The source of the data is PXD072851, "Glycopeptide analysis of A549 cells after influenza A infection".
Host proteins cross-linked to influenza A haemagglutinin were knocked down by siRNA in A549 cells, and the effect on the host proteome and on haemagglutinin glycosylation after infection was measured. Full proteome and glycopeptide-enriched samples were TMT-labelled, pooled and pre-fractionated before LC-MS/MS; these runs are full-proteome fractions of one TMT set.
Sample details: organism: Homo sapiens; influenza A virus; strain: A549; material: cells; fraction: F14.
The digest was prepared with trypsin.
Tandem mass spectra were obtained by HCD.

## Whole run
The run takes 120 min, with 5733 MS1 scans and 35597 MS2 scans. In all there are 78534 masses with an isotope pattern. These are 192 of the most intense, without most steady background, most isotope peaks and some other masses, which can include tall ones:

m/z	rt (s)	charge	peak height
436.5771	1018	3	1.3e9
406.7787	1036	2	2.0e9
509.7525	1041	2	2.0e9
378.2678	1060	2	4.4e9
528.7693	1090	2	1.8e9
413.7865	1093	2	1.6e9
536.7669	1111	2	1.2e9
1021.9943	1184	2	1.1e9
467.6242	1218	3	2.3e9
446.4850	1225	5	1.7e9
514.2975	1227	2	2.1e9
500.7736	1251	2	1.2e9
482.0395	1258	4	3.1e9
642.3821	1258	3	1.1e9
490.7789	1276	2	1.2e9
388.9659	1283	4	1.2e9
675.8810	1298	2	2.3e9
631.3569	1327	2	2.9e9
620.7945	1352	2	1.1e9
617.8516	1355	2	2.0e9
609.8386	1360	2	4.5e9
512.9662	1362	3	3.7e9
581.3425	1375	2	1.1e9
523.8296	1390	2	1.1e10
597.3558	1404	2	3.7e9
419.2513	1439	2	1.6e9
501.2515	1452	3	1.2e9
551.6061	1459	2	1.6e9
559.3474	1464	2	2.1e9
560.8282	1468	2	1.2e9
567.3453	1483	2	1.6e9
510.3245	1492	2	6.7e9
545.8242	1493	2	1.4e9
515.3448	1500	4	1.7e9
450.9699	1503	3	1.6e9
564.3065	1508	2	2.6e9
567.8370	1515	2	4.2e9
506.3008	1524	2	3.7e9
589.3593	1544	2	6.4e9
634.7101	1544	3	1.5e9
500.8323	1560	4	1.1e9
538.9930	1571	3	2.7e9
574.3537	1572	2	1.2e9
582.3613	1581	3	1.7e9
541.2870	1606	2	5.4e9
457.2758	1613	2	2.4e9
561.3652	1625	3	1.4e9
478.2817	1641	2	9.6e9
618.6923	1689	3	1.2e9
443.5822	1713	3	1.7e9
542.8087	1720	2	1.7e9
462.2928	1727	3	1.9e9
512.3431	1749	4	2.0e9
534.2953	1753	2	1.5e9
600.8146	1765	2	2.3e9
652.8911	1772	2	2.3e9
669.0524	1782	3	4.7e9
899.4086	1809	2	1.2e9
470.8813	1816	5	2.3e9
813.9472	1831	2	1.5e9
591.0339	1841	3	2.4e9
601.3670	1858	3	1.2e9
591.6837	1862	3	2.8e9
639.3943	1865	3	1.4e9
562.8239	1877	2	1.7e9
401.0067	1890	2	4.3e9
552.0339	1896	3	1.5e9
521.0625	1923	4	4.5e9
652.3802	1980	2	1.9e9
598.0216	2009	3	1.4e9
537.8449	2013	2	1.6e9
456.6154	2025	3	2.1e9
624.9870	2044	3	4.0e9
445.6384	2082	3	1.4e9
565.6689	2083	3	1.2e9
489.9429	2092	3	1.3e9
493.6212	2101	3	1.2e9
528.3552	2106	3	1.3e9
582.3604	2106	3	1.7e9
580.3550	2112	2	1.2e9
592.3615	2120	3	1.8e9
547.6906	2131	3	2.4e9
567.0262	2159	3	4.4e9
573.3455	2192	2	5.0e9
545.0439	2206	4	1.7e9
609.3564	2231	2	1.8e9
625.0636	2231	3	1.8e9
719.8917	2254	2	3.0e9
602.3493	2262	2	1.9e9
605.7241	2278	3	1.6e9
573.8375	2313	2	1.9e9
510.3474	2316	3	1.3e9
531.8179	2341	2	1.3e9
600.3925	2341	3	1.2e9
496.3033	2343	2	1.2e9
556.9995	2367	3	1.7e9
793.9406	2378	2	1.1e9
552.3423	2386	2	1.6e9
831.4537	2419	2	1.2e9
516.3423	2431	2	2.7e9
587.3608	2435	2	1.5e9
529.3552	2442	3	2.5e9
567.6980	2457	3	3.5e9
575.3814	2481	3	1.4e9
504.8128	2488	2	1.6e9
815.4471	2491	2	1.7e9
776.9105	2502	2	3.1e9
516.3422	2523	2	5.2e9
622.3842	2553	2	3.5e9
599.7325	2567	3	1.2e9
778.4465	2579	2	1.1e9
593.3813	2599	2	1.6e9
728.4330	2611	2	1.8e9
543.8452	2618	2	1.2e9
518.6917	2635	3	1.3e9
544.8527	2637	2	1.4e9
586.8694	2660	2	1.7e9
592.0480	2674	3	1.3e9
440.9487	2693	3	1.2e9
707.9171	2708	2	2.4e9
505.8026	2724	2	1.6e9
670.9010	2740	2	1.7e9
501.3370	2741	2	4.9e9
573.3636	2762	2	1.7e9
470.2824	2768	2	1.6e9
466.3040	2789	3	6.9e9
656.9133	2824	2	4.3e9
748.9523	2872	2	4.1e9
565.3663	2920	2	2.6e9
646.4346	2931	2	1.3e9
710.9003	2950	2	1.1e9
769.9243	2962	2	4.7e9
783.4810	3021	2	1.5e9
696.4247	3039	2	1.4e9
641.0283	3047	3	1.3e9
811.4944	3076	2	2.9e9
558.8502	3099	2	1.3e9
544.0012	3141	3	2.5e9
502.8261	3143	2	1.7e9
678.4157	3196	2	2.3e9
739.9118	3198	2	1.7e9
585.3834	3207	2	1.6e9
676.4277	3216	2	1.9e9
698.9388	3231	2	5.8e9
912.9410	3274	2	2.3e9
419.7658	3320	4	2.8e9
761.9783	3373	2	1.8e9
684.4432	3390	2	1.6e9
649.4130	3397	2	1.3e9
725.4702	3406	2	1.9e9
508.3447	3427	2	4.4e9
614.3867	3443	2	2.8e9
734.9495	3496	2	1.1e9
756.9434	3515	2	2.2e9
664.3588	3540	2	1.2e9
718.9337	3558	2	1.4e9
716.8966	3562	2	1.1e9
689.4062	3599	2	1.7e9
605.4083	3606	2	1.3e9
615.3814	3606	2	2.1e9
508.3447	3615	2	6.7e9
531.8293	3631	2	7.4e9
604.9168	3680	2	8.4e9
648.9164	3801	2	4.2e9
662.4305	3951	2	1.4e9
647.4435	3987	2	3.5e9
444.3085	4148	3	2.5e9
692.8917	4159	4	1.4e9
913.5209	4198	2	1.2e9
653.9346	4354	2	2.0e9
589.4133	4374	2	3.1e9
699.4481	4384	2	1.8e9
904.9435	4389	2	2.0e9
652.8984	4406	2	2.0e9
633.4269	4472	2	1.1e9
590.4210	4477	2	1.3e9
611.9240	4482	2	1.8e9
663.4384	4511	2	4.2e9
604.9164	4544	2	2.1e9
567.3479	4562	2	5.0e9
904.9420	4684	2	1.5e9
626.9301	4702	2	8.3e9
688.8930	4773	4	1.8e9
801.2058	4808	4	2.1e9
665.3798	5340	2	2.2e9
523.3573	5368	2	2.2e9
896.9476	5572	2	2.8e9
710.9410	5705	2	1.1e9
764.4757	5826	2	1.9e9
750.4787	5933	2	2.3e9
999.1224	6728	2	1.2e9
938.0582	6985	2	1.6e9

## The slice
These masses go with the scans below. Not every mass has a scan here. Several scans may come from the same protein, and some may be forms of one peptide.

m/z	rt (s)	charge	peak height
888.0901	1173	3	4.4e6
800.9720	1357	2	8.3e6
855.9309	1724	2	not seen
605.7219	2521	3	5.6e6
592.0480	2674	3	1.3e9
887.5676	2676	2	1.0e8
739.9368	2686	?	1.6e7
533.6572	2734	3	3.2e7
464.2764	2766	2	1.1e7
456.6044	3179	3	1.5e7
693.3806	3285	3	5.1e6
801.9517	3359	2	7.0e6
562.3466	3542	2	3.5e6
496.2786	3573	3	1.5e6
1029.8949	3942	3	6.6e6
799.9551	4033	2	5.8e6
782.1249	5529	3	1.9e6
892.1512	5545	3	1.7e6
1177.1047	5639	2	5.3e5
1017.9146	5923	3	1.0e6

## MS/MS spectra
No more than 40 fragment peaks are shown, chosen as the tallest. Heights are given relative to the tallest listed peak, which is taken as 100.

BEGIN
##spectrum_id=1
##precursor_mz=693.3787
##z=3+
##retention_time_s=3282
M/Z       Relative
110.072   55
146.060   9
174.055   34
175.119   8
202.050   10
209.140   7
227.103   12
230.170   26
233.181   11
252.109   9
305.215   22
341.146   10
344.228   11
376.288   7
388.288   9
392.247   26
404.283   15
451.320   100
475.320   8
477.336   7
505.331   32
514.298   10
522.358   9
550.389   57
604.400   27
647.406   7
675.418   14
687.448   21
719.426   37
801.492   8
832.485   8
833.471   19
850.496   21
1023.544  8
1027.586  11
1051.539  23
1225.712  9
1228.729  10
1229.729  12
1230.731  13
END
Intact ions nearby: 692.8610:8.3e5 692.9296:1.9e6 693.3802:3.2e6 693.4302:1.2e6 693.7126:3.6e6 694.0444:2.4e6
Leading candidate: (tmtpro)-SIVDNW(diox)PENHVK(tmtpro)
Estimated confidence: 0.90
Identified fragments:
ion	m/z
y1	451.320
y2	550.389
Imm-H	110.072
b4	719.426
b2	505.331
b3	604.400
b1	392.247
b6	1051.539
cleaved tag	305.215
y3	687.448
b5	833.471
PE internal	227.103
y3++	344.228
y6	1027.586
y6++	514.298
PEN internal	341.146
NH internal	252.109
a6	1023.544
y4	801.492
a2	477.336

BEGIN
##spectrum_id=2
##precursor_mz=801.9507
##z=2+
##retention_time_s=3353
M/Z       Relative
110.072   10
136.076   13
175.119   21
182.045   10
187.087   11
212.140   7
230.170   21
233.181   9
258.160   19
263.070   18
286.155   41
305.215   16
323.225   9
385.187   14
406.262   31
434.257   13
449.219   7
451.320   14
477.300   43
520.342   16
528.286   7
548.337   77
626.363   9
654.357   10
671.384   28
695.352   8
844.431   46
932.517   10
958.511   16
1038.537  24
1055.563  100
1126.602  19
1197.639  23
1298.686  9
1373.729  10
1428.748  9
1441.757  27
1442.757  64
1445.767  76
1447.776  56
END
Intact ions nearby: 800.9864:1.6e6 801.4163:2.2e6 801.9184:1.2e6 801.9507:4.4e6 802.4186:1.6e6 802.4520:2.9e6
Leading candidate: (tmtpro)-TAAPPW(kyn)PGGVSVR
Estimated confidence: 0.90
Identified fragments:
ion	m/z
y10	1055.563
b3	548.337
y8-NH3	844.431
b2	477.300
b1	406.262
y7	671.384
y10-NH3	1038.537
y12	1197.639
y1	175.119
y11	1126.602
y9	958.511
cleaved tag	305.215
a3	520.342
PPW(kyn) internal	385.187
b6	932.517
y7-NH3	654.357
y10++	528.286

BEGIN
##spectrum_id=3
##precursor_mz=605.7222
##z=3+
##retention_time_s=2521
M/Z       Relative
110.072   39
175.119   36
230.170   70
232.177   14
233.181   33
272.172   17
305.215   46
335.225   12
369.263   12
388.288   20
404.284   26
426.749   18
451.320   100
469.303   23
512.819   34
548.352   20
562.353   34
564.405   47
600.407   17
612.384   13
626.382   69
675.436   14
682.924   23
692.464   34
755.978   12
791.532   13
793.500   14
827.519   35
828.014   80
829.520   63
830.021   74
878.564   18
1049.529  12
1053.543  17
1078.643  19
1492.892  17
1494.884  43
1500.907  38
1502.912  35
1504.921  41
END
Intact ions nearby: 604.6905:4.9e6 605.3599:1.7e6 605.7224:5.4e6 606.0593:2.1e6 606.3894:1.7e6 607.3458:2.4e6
Leading candidate: (tmtpro)-K(tmtpro)AESVQIK(tmtpro)
Estimated confidence: 0.99
Identified fragments:
ion	m/z
y1	451.320
b6++	626.382
y2	564.405
cleaved tag	305.215
b5++	562.353
b4++	512.819
y3	692.464
b7++	682.924
b3++	469.303
y7	1078.643
y5	878.564
y3-NH3	675.436
y4	791.532
b1++	369.263

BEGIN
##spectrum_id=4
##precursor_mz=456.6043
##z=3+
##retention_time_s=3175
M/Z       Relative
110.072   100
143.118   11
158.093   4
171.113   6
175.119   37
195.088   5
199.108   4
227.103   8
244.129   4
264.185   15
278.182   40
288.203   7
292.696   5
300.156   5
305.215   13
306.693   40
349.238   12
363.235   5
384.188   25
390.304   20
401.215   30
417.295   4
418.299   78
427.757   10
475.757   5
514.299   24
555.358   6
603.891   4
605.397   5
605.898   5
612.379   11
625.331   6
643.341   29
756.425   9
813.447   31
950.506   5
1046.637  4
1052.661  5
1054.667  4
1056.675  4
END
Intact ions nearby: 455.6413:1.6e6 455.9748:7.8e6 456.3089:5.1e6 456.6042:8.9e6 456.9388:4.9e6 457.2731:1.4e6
Leading candidate: (tmtpro)-LHGIEIPER
Estimated confidence: 0.99
Identified fragments:
ion	m/z
Imm-H	110.072
b1	418.299
b3++	306.693
b2++	278.182
y1	175.119
y7	813.447
y3	401.215
y5	643.341
y3-NH3	384.188
y4	514.299
a1	390.304
cleaved tag	305.215
GI-CO internal	143.118
b3	612.379
b5++	427.757
y6	756.425
PE internal	227.103
GI internal	171.113
y5-H2O	625.331
b2	555.358
b4++	363.235
GIE internal	300.156
HG internal	195.088
y8	950.506
y8++	475.757
y1-NH3	158.093
b7-H2O	1046.637
PE-CO internal	199.108

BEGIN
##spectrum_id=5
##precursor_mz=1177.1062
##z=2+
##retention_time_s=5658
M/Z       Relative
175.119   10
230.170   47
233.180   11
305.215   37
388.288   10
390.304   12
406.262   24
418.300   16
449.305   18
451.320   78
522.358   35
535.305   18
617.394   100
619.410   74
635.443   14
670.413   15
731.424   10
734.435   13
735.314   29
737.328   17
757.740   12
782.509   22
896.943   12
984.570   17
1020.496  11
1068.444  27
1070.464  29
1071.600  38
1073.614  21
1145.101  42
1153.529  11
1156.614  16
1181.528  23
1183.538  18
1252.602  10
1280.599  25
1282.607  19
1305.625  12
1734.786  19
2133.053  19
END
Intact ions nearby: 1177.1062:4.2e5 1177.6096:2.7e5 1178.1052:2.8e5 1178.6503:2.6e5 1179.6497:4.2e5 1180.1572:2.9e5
Leading candidate: (tmtpro)-TEM(ox)LEC(cam)LGDSDFLAK(tmtpro)
Estimated confidence: 0.99
Identified fragments:
ion	m/z
y1	451.320
p-CH4SO++	1145.101
cleaved tag	305.215
y2	522.358
b1	406.262
y4	782.509
b2	535.305
y6	984.570
y8	1156.614
y3	635.443
b9-CH4SO	1305.625
b6-CH4SO	1020.496
b4-CH4SO	731.424

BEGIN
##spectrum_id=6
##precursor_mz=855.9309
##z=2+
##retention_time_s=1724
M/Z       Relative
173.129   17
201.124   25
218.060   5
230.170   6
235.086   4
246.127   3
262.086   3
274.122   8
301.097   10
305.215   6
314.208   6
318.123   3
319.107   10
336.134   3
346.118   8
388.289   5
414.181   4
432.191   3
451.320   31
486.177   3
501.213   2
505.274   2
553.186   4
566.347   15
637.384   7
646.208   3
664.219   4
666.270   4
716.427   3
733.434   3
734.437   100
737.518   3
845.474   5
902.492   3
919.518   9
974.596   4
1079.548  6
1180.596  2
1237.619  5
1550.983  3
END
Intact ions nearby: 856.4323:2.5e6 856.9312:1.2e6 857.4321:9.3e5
Leading candidate: TVLC(cam)GTC(cam)GQPADK(tmtpro)
Estimated confidence: 0.99
Identified fragments:
ion	m/z
y4	734.437
y1	451.320
b2	201.124
a2	173.129
y2	566.347
C(cam)GT-H2O internal	301.097
C(cam)GT internal	319.107
y6	919.518
C(cam)GQ internal	346.118
LC(cam) internal	274.122
y3	637.384
b3	314.208
y7	1079.548
cleaved tag	305.215
y5-NH3	845.474
C(cam)G internal	218.060
y9	1237.619
TC(cam) internal	262.086
y6-NH3	902.492
LC(cam)-CO internal	246.127
LC(cam)GT internal	432.191
y4-H2O	716.427
y8	1180.596

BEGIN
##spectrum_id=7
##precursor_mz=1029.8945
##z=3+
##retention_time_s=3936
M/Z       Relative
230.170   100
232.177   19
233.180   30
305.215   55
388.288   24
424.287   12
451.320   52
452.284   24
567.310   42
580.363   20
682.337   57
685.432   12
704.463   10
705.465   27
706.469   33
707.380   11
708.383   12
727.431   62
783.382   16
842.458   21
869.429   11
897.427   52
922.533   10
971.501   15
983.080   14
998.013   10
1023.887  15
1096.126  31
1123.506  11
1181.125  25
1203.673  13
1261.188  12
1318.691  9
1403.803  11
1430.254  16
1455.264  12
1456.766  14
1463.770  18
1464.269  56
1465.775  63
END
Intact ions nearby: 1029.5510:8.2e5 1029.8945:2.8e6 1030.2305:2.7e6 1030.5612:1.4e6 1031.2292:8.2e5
Leading candidate: (tmtpro)-FDDTNPEK(tmtpro)EK(tmtpro)EDFEK(tmtpro)
Estimated confidence: 0.99
Identified fragments:
ion	m/z
y3	727.431
b3	682.337
cleaved tag	305.215
y1	451.320
b5	897.427
b2	567.310
y10++	1096.126
b12++	1181.125
b1	452.284
y4	842.458
y2	580.363
b4	783.382
p-H2O+++	1023.887
y5	971.501
y8++	983.080
y12++	1203.673
y13++	1261.188
a1	424.287
a5	869.429
y6	1403.803
y14++	1318.691

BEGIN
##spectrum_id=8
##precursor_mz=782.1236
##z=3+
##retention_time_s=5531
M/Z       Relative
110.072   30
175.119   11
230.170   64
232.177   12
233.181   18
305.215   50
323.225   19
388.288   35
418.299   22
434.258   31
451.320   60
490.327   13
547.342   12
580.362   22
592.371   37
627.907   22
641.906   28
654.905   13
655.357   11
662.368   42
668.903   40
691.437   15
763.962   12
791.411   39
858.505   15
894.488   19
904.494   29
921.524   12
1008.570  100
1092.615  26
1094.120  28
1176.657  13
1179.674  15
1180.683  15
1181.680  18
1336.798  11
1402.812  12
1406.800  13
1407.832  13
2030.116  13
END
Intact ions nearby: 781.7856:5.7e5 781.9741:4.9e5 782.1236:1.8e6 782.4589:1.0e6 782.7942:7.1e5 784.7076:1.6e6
Leading candidate: (tmtpro)-ELDELK(tmtpro)PW(diox)IEK(tmtpro)
Estimated confidence: 0.85
Lower-ranked matches: something else - 0.15
Identified fragments:
ion	m/z
y5	1008.570
y1	451.320
cleaved tag	305.215
b3	662.368
b6++	668.903
b4	791.411
b1	434.258
b5	904.494
y2	580.362
y4-NH3	894.488
b2	547.342
b6	1336.798

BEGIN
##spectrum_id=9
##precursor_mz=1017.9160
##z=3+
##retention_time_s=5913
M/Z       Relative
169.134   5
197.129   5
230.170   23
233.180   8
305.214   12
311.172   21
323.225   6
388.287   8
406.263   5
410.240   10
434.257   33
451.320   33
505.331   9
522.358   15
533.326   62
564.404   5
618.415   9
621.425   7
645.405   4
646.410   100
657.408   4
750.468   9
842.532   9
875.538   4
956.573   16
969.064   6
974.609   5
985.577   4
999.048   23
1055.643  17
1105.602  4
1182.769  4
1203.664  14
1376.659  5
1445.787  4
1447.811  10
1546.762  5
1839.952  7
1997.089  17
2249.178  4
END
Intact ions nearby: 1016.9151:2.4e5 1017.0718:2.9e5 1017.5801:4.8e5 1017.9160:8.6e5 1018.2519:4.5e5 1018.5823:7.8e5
Leading candidate: (tmtpro)-EVIPVNVPEAQEEMK(tmtpro)EVAK(tmtpro)
Estimated confidence: 0.99
Identified fragments:
ion	m/z
b3	646.410
b2	533.326
y1	451.320
b1	434.257
y12++	999.048
PVN internal	311.172
y12	1997.089
b7	1055.643
b6	956.573
y2	522.358
y16++	1203.664
cleaved tag	305.214
PVNV internal	410.240
a3	618.415
b5	842.532
y4	750.468
a2	505.331
y3	621.425
PV-CO internal	169.134
PV internal	197.129
a1	406.263
y5	1182.769
y14++	1105.602
y6++	657.408

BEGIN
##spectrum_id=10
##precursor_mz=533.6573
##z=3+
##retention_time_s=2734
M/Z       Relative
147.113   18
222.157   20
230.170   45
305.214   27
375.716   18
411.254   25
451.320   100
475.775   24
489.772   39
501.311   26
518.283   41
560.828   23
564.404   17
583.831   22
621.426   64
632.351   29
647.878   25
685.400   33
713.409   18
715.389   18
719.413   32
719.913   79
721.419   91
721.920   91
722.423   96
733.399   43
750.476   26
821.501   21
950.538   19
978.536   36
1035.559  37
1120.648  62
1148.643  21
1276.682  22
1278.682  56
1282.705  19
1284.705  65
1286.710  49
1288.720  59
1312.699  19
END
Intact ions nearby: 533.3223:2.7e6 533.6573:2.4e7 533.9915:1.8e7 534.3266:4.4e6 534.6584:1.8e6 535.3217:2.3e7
Leading candidate: (tmtpro)-RGMTVEGLK(tmtpro)
Estimated confidence: 0.99
Identified fragments:
ion	m/z
y1	451.320
y3	621.426
a8	1120.648
b4-NH3	733.399
b7++	518.283
b6++	489.772
b7	1035.559
b6	978.536
b3-NH3	632.351
cleaved tag	305.214
y4	750.476
b2-NH3	501.311
y8-H2O++	560.828
b8	1148.643
a6	950.538
b4++	375.716
y2	564.404

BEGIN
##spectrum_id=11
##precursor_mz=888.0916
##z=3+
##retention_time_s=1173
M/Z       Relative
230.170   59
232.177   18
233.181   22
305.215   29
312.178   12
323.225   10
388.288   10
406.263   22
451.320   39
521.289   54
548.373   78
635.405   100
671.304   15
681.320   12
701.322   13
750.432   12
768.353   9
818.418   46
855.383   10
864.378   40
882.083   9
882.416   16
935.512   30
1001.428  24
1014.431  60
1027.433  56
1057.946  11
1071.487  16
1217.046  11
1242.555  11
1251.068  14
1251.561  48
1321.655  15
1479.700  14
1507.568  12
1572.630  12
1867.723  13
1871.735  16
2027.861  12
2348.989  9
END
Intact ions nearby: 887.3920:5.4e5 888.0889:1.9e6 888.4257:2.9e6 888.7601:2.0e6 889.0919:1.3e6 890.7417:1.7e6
Leading candidate: (tmtpro)-TDC(cam)SSGDASRPSSDNADSPK(tmtpro)
Estimated confidence: 0.99
Identified fragments:
ion	m/z
y3	635.405
y2	548.373
b17++	1014.431
b7	1027.433
b2	521.289
y13++	818.418
b14++	864.378
y1	451.320
y6	935.512
cleaved tag	305.215
b1	406.263
y18++	1071.487
p-NH3+++	882.416
y10	1321.655
b10++	671.304
b17	2027.861
b3	681.320
y4	750.432
b18++	1057.946
b5	855.383
b4	768.353
p-H2O+++	882.083

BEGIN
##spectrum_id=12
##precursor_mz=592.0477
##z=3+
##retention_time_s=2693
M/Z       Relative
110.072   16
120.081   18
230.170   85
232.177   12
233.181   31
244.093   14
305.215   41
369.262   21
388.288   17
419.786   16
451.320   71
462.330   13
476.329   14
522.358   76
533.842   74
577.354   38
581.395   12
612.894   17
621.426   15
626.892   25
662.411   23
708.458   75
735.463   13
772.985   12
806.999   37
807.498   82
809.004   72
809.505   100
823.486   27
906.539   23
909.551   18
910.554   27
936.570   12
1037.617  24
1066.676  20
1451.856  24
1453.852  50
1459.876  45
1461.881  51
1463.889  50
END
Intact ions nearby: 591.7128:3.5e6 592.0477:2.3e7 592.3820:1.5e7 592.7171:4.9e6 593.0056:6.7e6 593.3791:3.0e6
Leading candidate: (tmtpro)-K(tmtpro)TLDSVAK(tmtpro)
Estimated confidence: 0.99
Identified fragments:
ion	m/z
y2	522.358
y4	708.458
b4++	533.842
y1	451.320
cleaved tag	305.215
b5++	577.354
y5	823.486
b6++	626.892
y7	1037.617
b7++	662.411
b1++	369.262
b4	1066.676
b2++	419.786
y3	621.426
b3++	476.329
y6	936.570

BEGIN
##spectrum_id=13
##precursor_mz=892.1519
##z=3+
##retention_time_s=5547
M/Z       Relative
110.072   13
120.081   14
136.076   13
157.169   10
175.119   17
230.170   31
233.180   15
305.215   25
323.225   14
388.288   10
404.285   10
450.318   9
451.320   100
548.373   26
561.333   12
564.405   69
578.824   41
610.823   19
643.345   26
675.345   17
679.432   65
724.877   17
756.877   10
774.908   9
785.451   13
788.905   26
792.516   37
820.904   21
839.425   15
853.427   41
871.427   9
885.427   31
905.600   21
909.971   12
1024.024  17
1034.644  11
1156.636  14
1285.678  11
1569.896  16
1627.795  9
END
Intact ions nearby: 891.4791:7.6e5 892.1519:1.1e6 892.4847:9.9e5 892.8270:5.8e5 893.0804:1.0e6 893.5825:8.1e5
Leading candidate: (tmtpro)-RM(ox)QQQLDEYQELLDIK(tmtpro)
Estimated confidence: 0.99
Identified fragments:
ion	m/z
y1	451.320
y2	564.405
y3	679.432
y4	792.516
b11++	885.427
cleaved tag	305.215
y5	905.600
b10++	820.904
b7++	610.823
b8++	675.345
b7-CH4SO	1156.636
Imm-Y	136.076
b8-CH4SO	1285.678
y6	1034.644
b9++	756.877

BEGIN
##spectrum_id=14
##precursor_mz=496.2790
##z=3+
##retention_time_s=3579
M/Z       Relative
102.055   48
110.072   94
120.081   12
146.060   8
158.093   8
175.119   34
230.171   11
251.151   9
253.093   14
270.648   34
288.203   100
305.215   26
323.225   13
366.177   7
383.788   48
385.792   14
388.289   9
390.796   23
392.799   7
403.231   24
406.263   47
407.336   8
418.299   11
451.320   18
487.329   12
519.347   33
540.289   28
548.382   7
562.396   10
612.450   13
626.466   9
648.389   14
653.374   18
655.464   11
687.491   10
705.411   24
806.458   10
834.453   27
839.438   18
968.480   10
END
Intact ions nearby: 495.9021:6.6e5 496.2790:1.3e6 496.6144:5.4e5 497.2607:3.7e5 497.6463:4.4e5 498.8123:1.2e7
Leading candidate: (tmtpro)-TLEGELHDLR
Estimated confidence: 0.99
Identified fragments:
ion	m/z
y2	288.203
Imm-H	110.072
Imm-E	102.055
b1	406.263
y1	175.119
y4++	270.648
b2	519.347
y4	540.289
b5	834.453
cleaved tag	305.215
y3	403.231
b4	705.411
y5	653.374
y7	839.438
b3	648.389
HD internal	253.093
y8	968.480
a5	806.458
LH internal	251.151
y1-NH3	158.093
LHD internal	366.177

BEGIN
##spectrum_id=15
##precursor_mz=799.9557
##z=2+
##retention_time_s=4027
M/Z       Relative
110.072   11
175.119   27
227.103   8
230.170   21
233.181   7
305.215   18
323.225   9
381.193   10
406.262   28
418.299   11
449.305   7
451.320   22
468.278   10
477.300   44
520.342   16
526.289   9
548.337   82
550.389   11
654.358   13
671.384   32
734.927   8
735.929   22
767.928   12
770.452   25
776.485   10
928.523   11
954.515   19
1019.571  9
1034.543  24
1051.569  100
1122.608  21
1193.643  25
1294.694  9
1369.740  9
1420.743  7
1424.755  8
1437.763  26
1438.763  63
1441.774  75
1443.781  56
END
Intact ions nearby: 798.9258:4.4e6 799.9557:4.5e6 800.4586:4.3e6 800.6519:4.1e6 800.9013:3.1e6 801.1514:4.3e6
Relative to scan 2, the neutral mass is about 3.99 Da lighter. Recurring here: scan 2's b1, b2, b3, y1 and y7. Shifted by that mass, divided by the ion's charge: that scan's b6 to 928.523, y9 to 954.515, y10 to 1051.569, y10++ to 526.289, y11 to 1122.608.
Leading candidate: (tmtpro)-TAAPPWPGGVSVR
Estimated confidence: 0.99
Identified fragments:
ion	m/z
y10	1051.569
b3	548.337
b2	477.300
y7	671.384
b1	406.262
y1	175.119
y12	1193.643
y10-NH3	1034.543
y11	1122.608
y9	954.515
cleaved tag	305.215
a3	520.342
y7-NH3	654.358
b6	928.523
PPW internal	381.193
y10++	526.289
a2	449.305

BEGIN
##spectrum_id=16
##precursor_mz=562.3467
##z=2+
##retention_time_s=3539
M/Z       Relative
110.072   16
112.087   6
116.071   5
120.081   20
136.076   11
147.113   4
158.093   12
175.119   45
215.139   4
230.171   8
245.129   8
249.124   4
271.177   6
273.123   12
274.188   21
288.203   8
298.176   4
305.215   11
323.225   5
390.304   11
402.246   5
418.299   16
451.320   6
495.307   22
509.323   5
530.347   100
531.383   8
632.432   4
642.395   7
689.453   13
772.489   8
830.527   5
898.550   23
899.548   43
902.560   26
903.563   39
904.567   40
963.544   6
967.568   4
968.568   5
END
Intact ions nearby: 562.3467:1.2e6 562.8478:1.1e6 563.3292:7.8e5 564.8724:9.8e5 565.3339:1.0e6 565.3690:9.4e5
Leading candidate: (tmtpro)-ILTGM(ox)LR
Estimated confidence: 0.99
Identified fragments:
ion	m/z
p-CH4SO++	530.347
y1	175.119
b1	418.299
b4	689.453
y1-NH3	158.093
cleaved tag	305.215
a1	390.304
b2	531.383
b5-CH4SO	772.489
y2	288.203
y6-CH4SO	642.395
y2-NH3	271.177
Imm-R-NH3	112.087
b3	632.432

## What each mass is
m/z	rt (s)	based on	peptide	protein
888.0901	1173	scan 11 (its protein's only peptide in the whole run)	(tmtpro)-TDC(cam)SSGDASRPSSDNADSPK(tmtpro)	ARHGEF12 (rests on one peptide)
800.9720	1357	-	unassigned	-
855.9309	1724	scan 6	TVLC(cam)GTC(cam)GQPADK(tmtpro)	LMNA
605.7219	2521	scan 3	(tmtpro)-K(tmtpro)AESVQIK(tmtpro)	BAZ2B
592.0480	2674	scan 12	(tmtpro)-K(tmtpro)TLDSVAK(tmtpro)	LMNA
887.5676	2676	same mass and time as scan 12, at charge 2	(tmtpro)-K(tmtpro)TLDSVAK(tmtpro)	LMNA
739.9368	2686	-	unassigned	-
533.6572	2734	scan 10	(tmtpro)-RGMTVEGLK(tmtpro)	EPRS1
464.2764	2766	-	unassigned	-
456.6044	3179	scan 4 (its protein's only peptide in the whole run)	(tmtpro)-LHGIEIPER	HSCB (rests on one peptide)
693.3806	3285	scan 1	(tmtpro)-SIVDNW(diox)PENHVK(tmtpro)	ME2
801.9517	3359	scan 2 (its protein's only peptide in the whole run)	(tmtpro)-TAAPPW(kyn)PGGVSVR	RABL6 (rests on one peptide)
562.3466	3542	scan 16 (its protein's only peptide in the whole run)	(tmtpro)-ILTGM(ox)LR	VTI1A (rests on one peptide)
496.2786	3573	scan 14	(tmtpro)-TLEGELHDLR	LMNA
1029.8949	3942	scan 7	(tmtpro)-FDDTNPEK(tmtpro)EK(tmtpro)EDFEK(tmtpro)	EPRS1
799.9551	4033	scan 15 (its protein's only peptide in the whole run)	(tmtpro)-TAAPPWPGGVSVR	RABL6 (rests on one peptide)
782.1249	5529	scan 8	(tmtpro)-ELDELK(tmtpro)PW(diox)IEK(tmtpro)	PRPF3
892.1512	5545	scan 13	(tmtpro)-RM(ox)QQQLDEYQELLDIK(tmtpro)	LMNA
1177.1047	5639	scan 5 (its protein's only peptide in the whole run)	(tmtpro)-TEM(ox)LEC(cam)LGDSDFLAK(tmtpro)	MIGA1 (rests on one peptide)
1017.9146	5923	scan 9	(tmtpro)-EVIPVNVPEAQEEMK(tmtpro)EVAK(tmtpro)	EPRS1

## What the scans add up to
- Scans 6, 12, 13 and 14: 4 peptides of Prelamin-A/C (LMNA, P02545). These scans cover residues 90-97, 157-166, 351-366 and 585-597 of its 664 residues.
- Scans 7, 9 and 10: 3 peptides of Bifunctional glutamate/proline--tRNA ligase (EPRS1, P07814). These scans cover residues 236-250, 464-472 and 514-532 of its 1512 residues.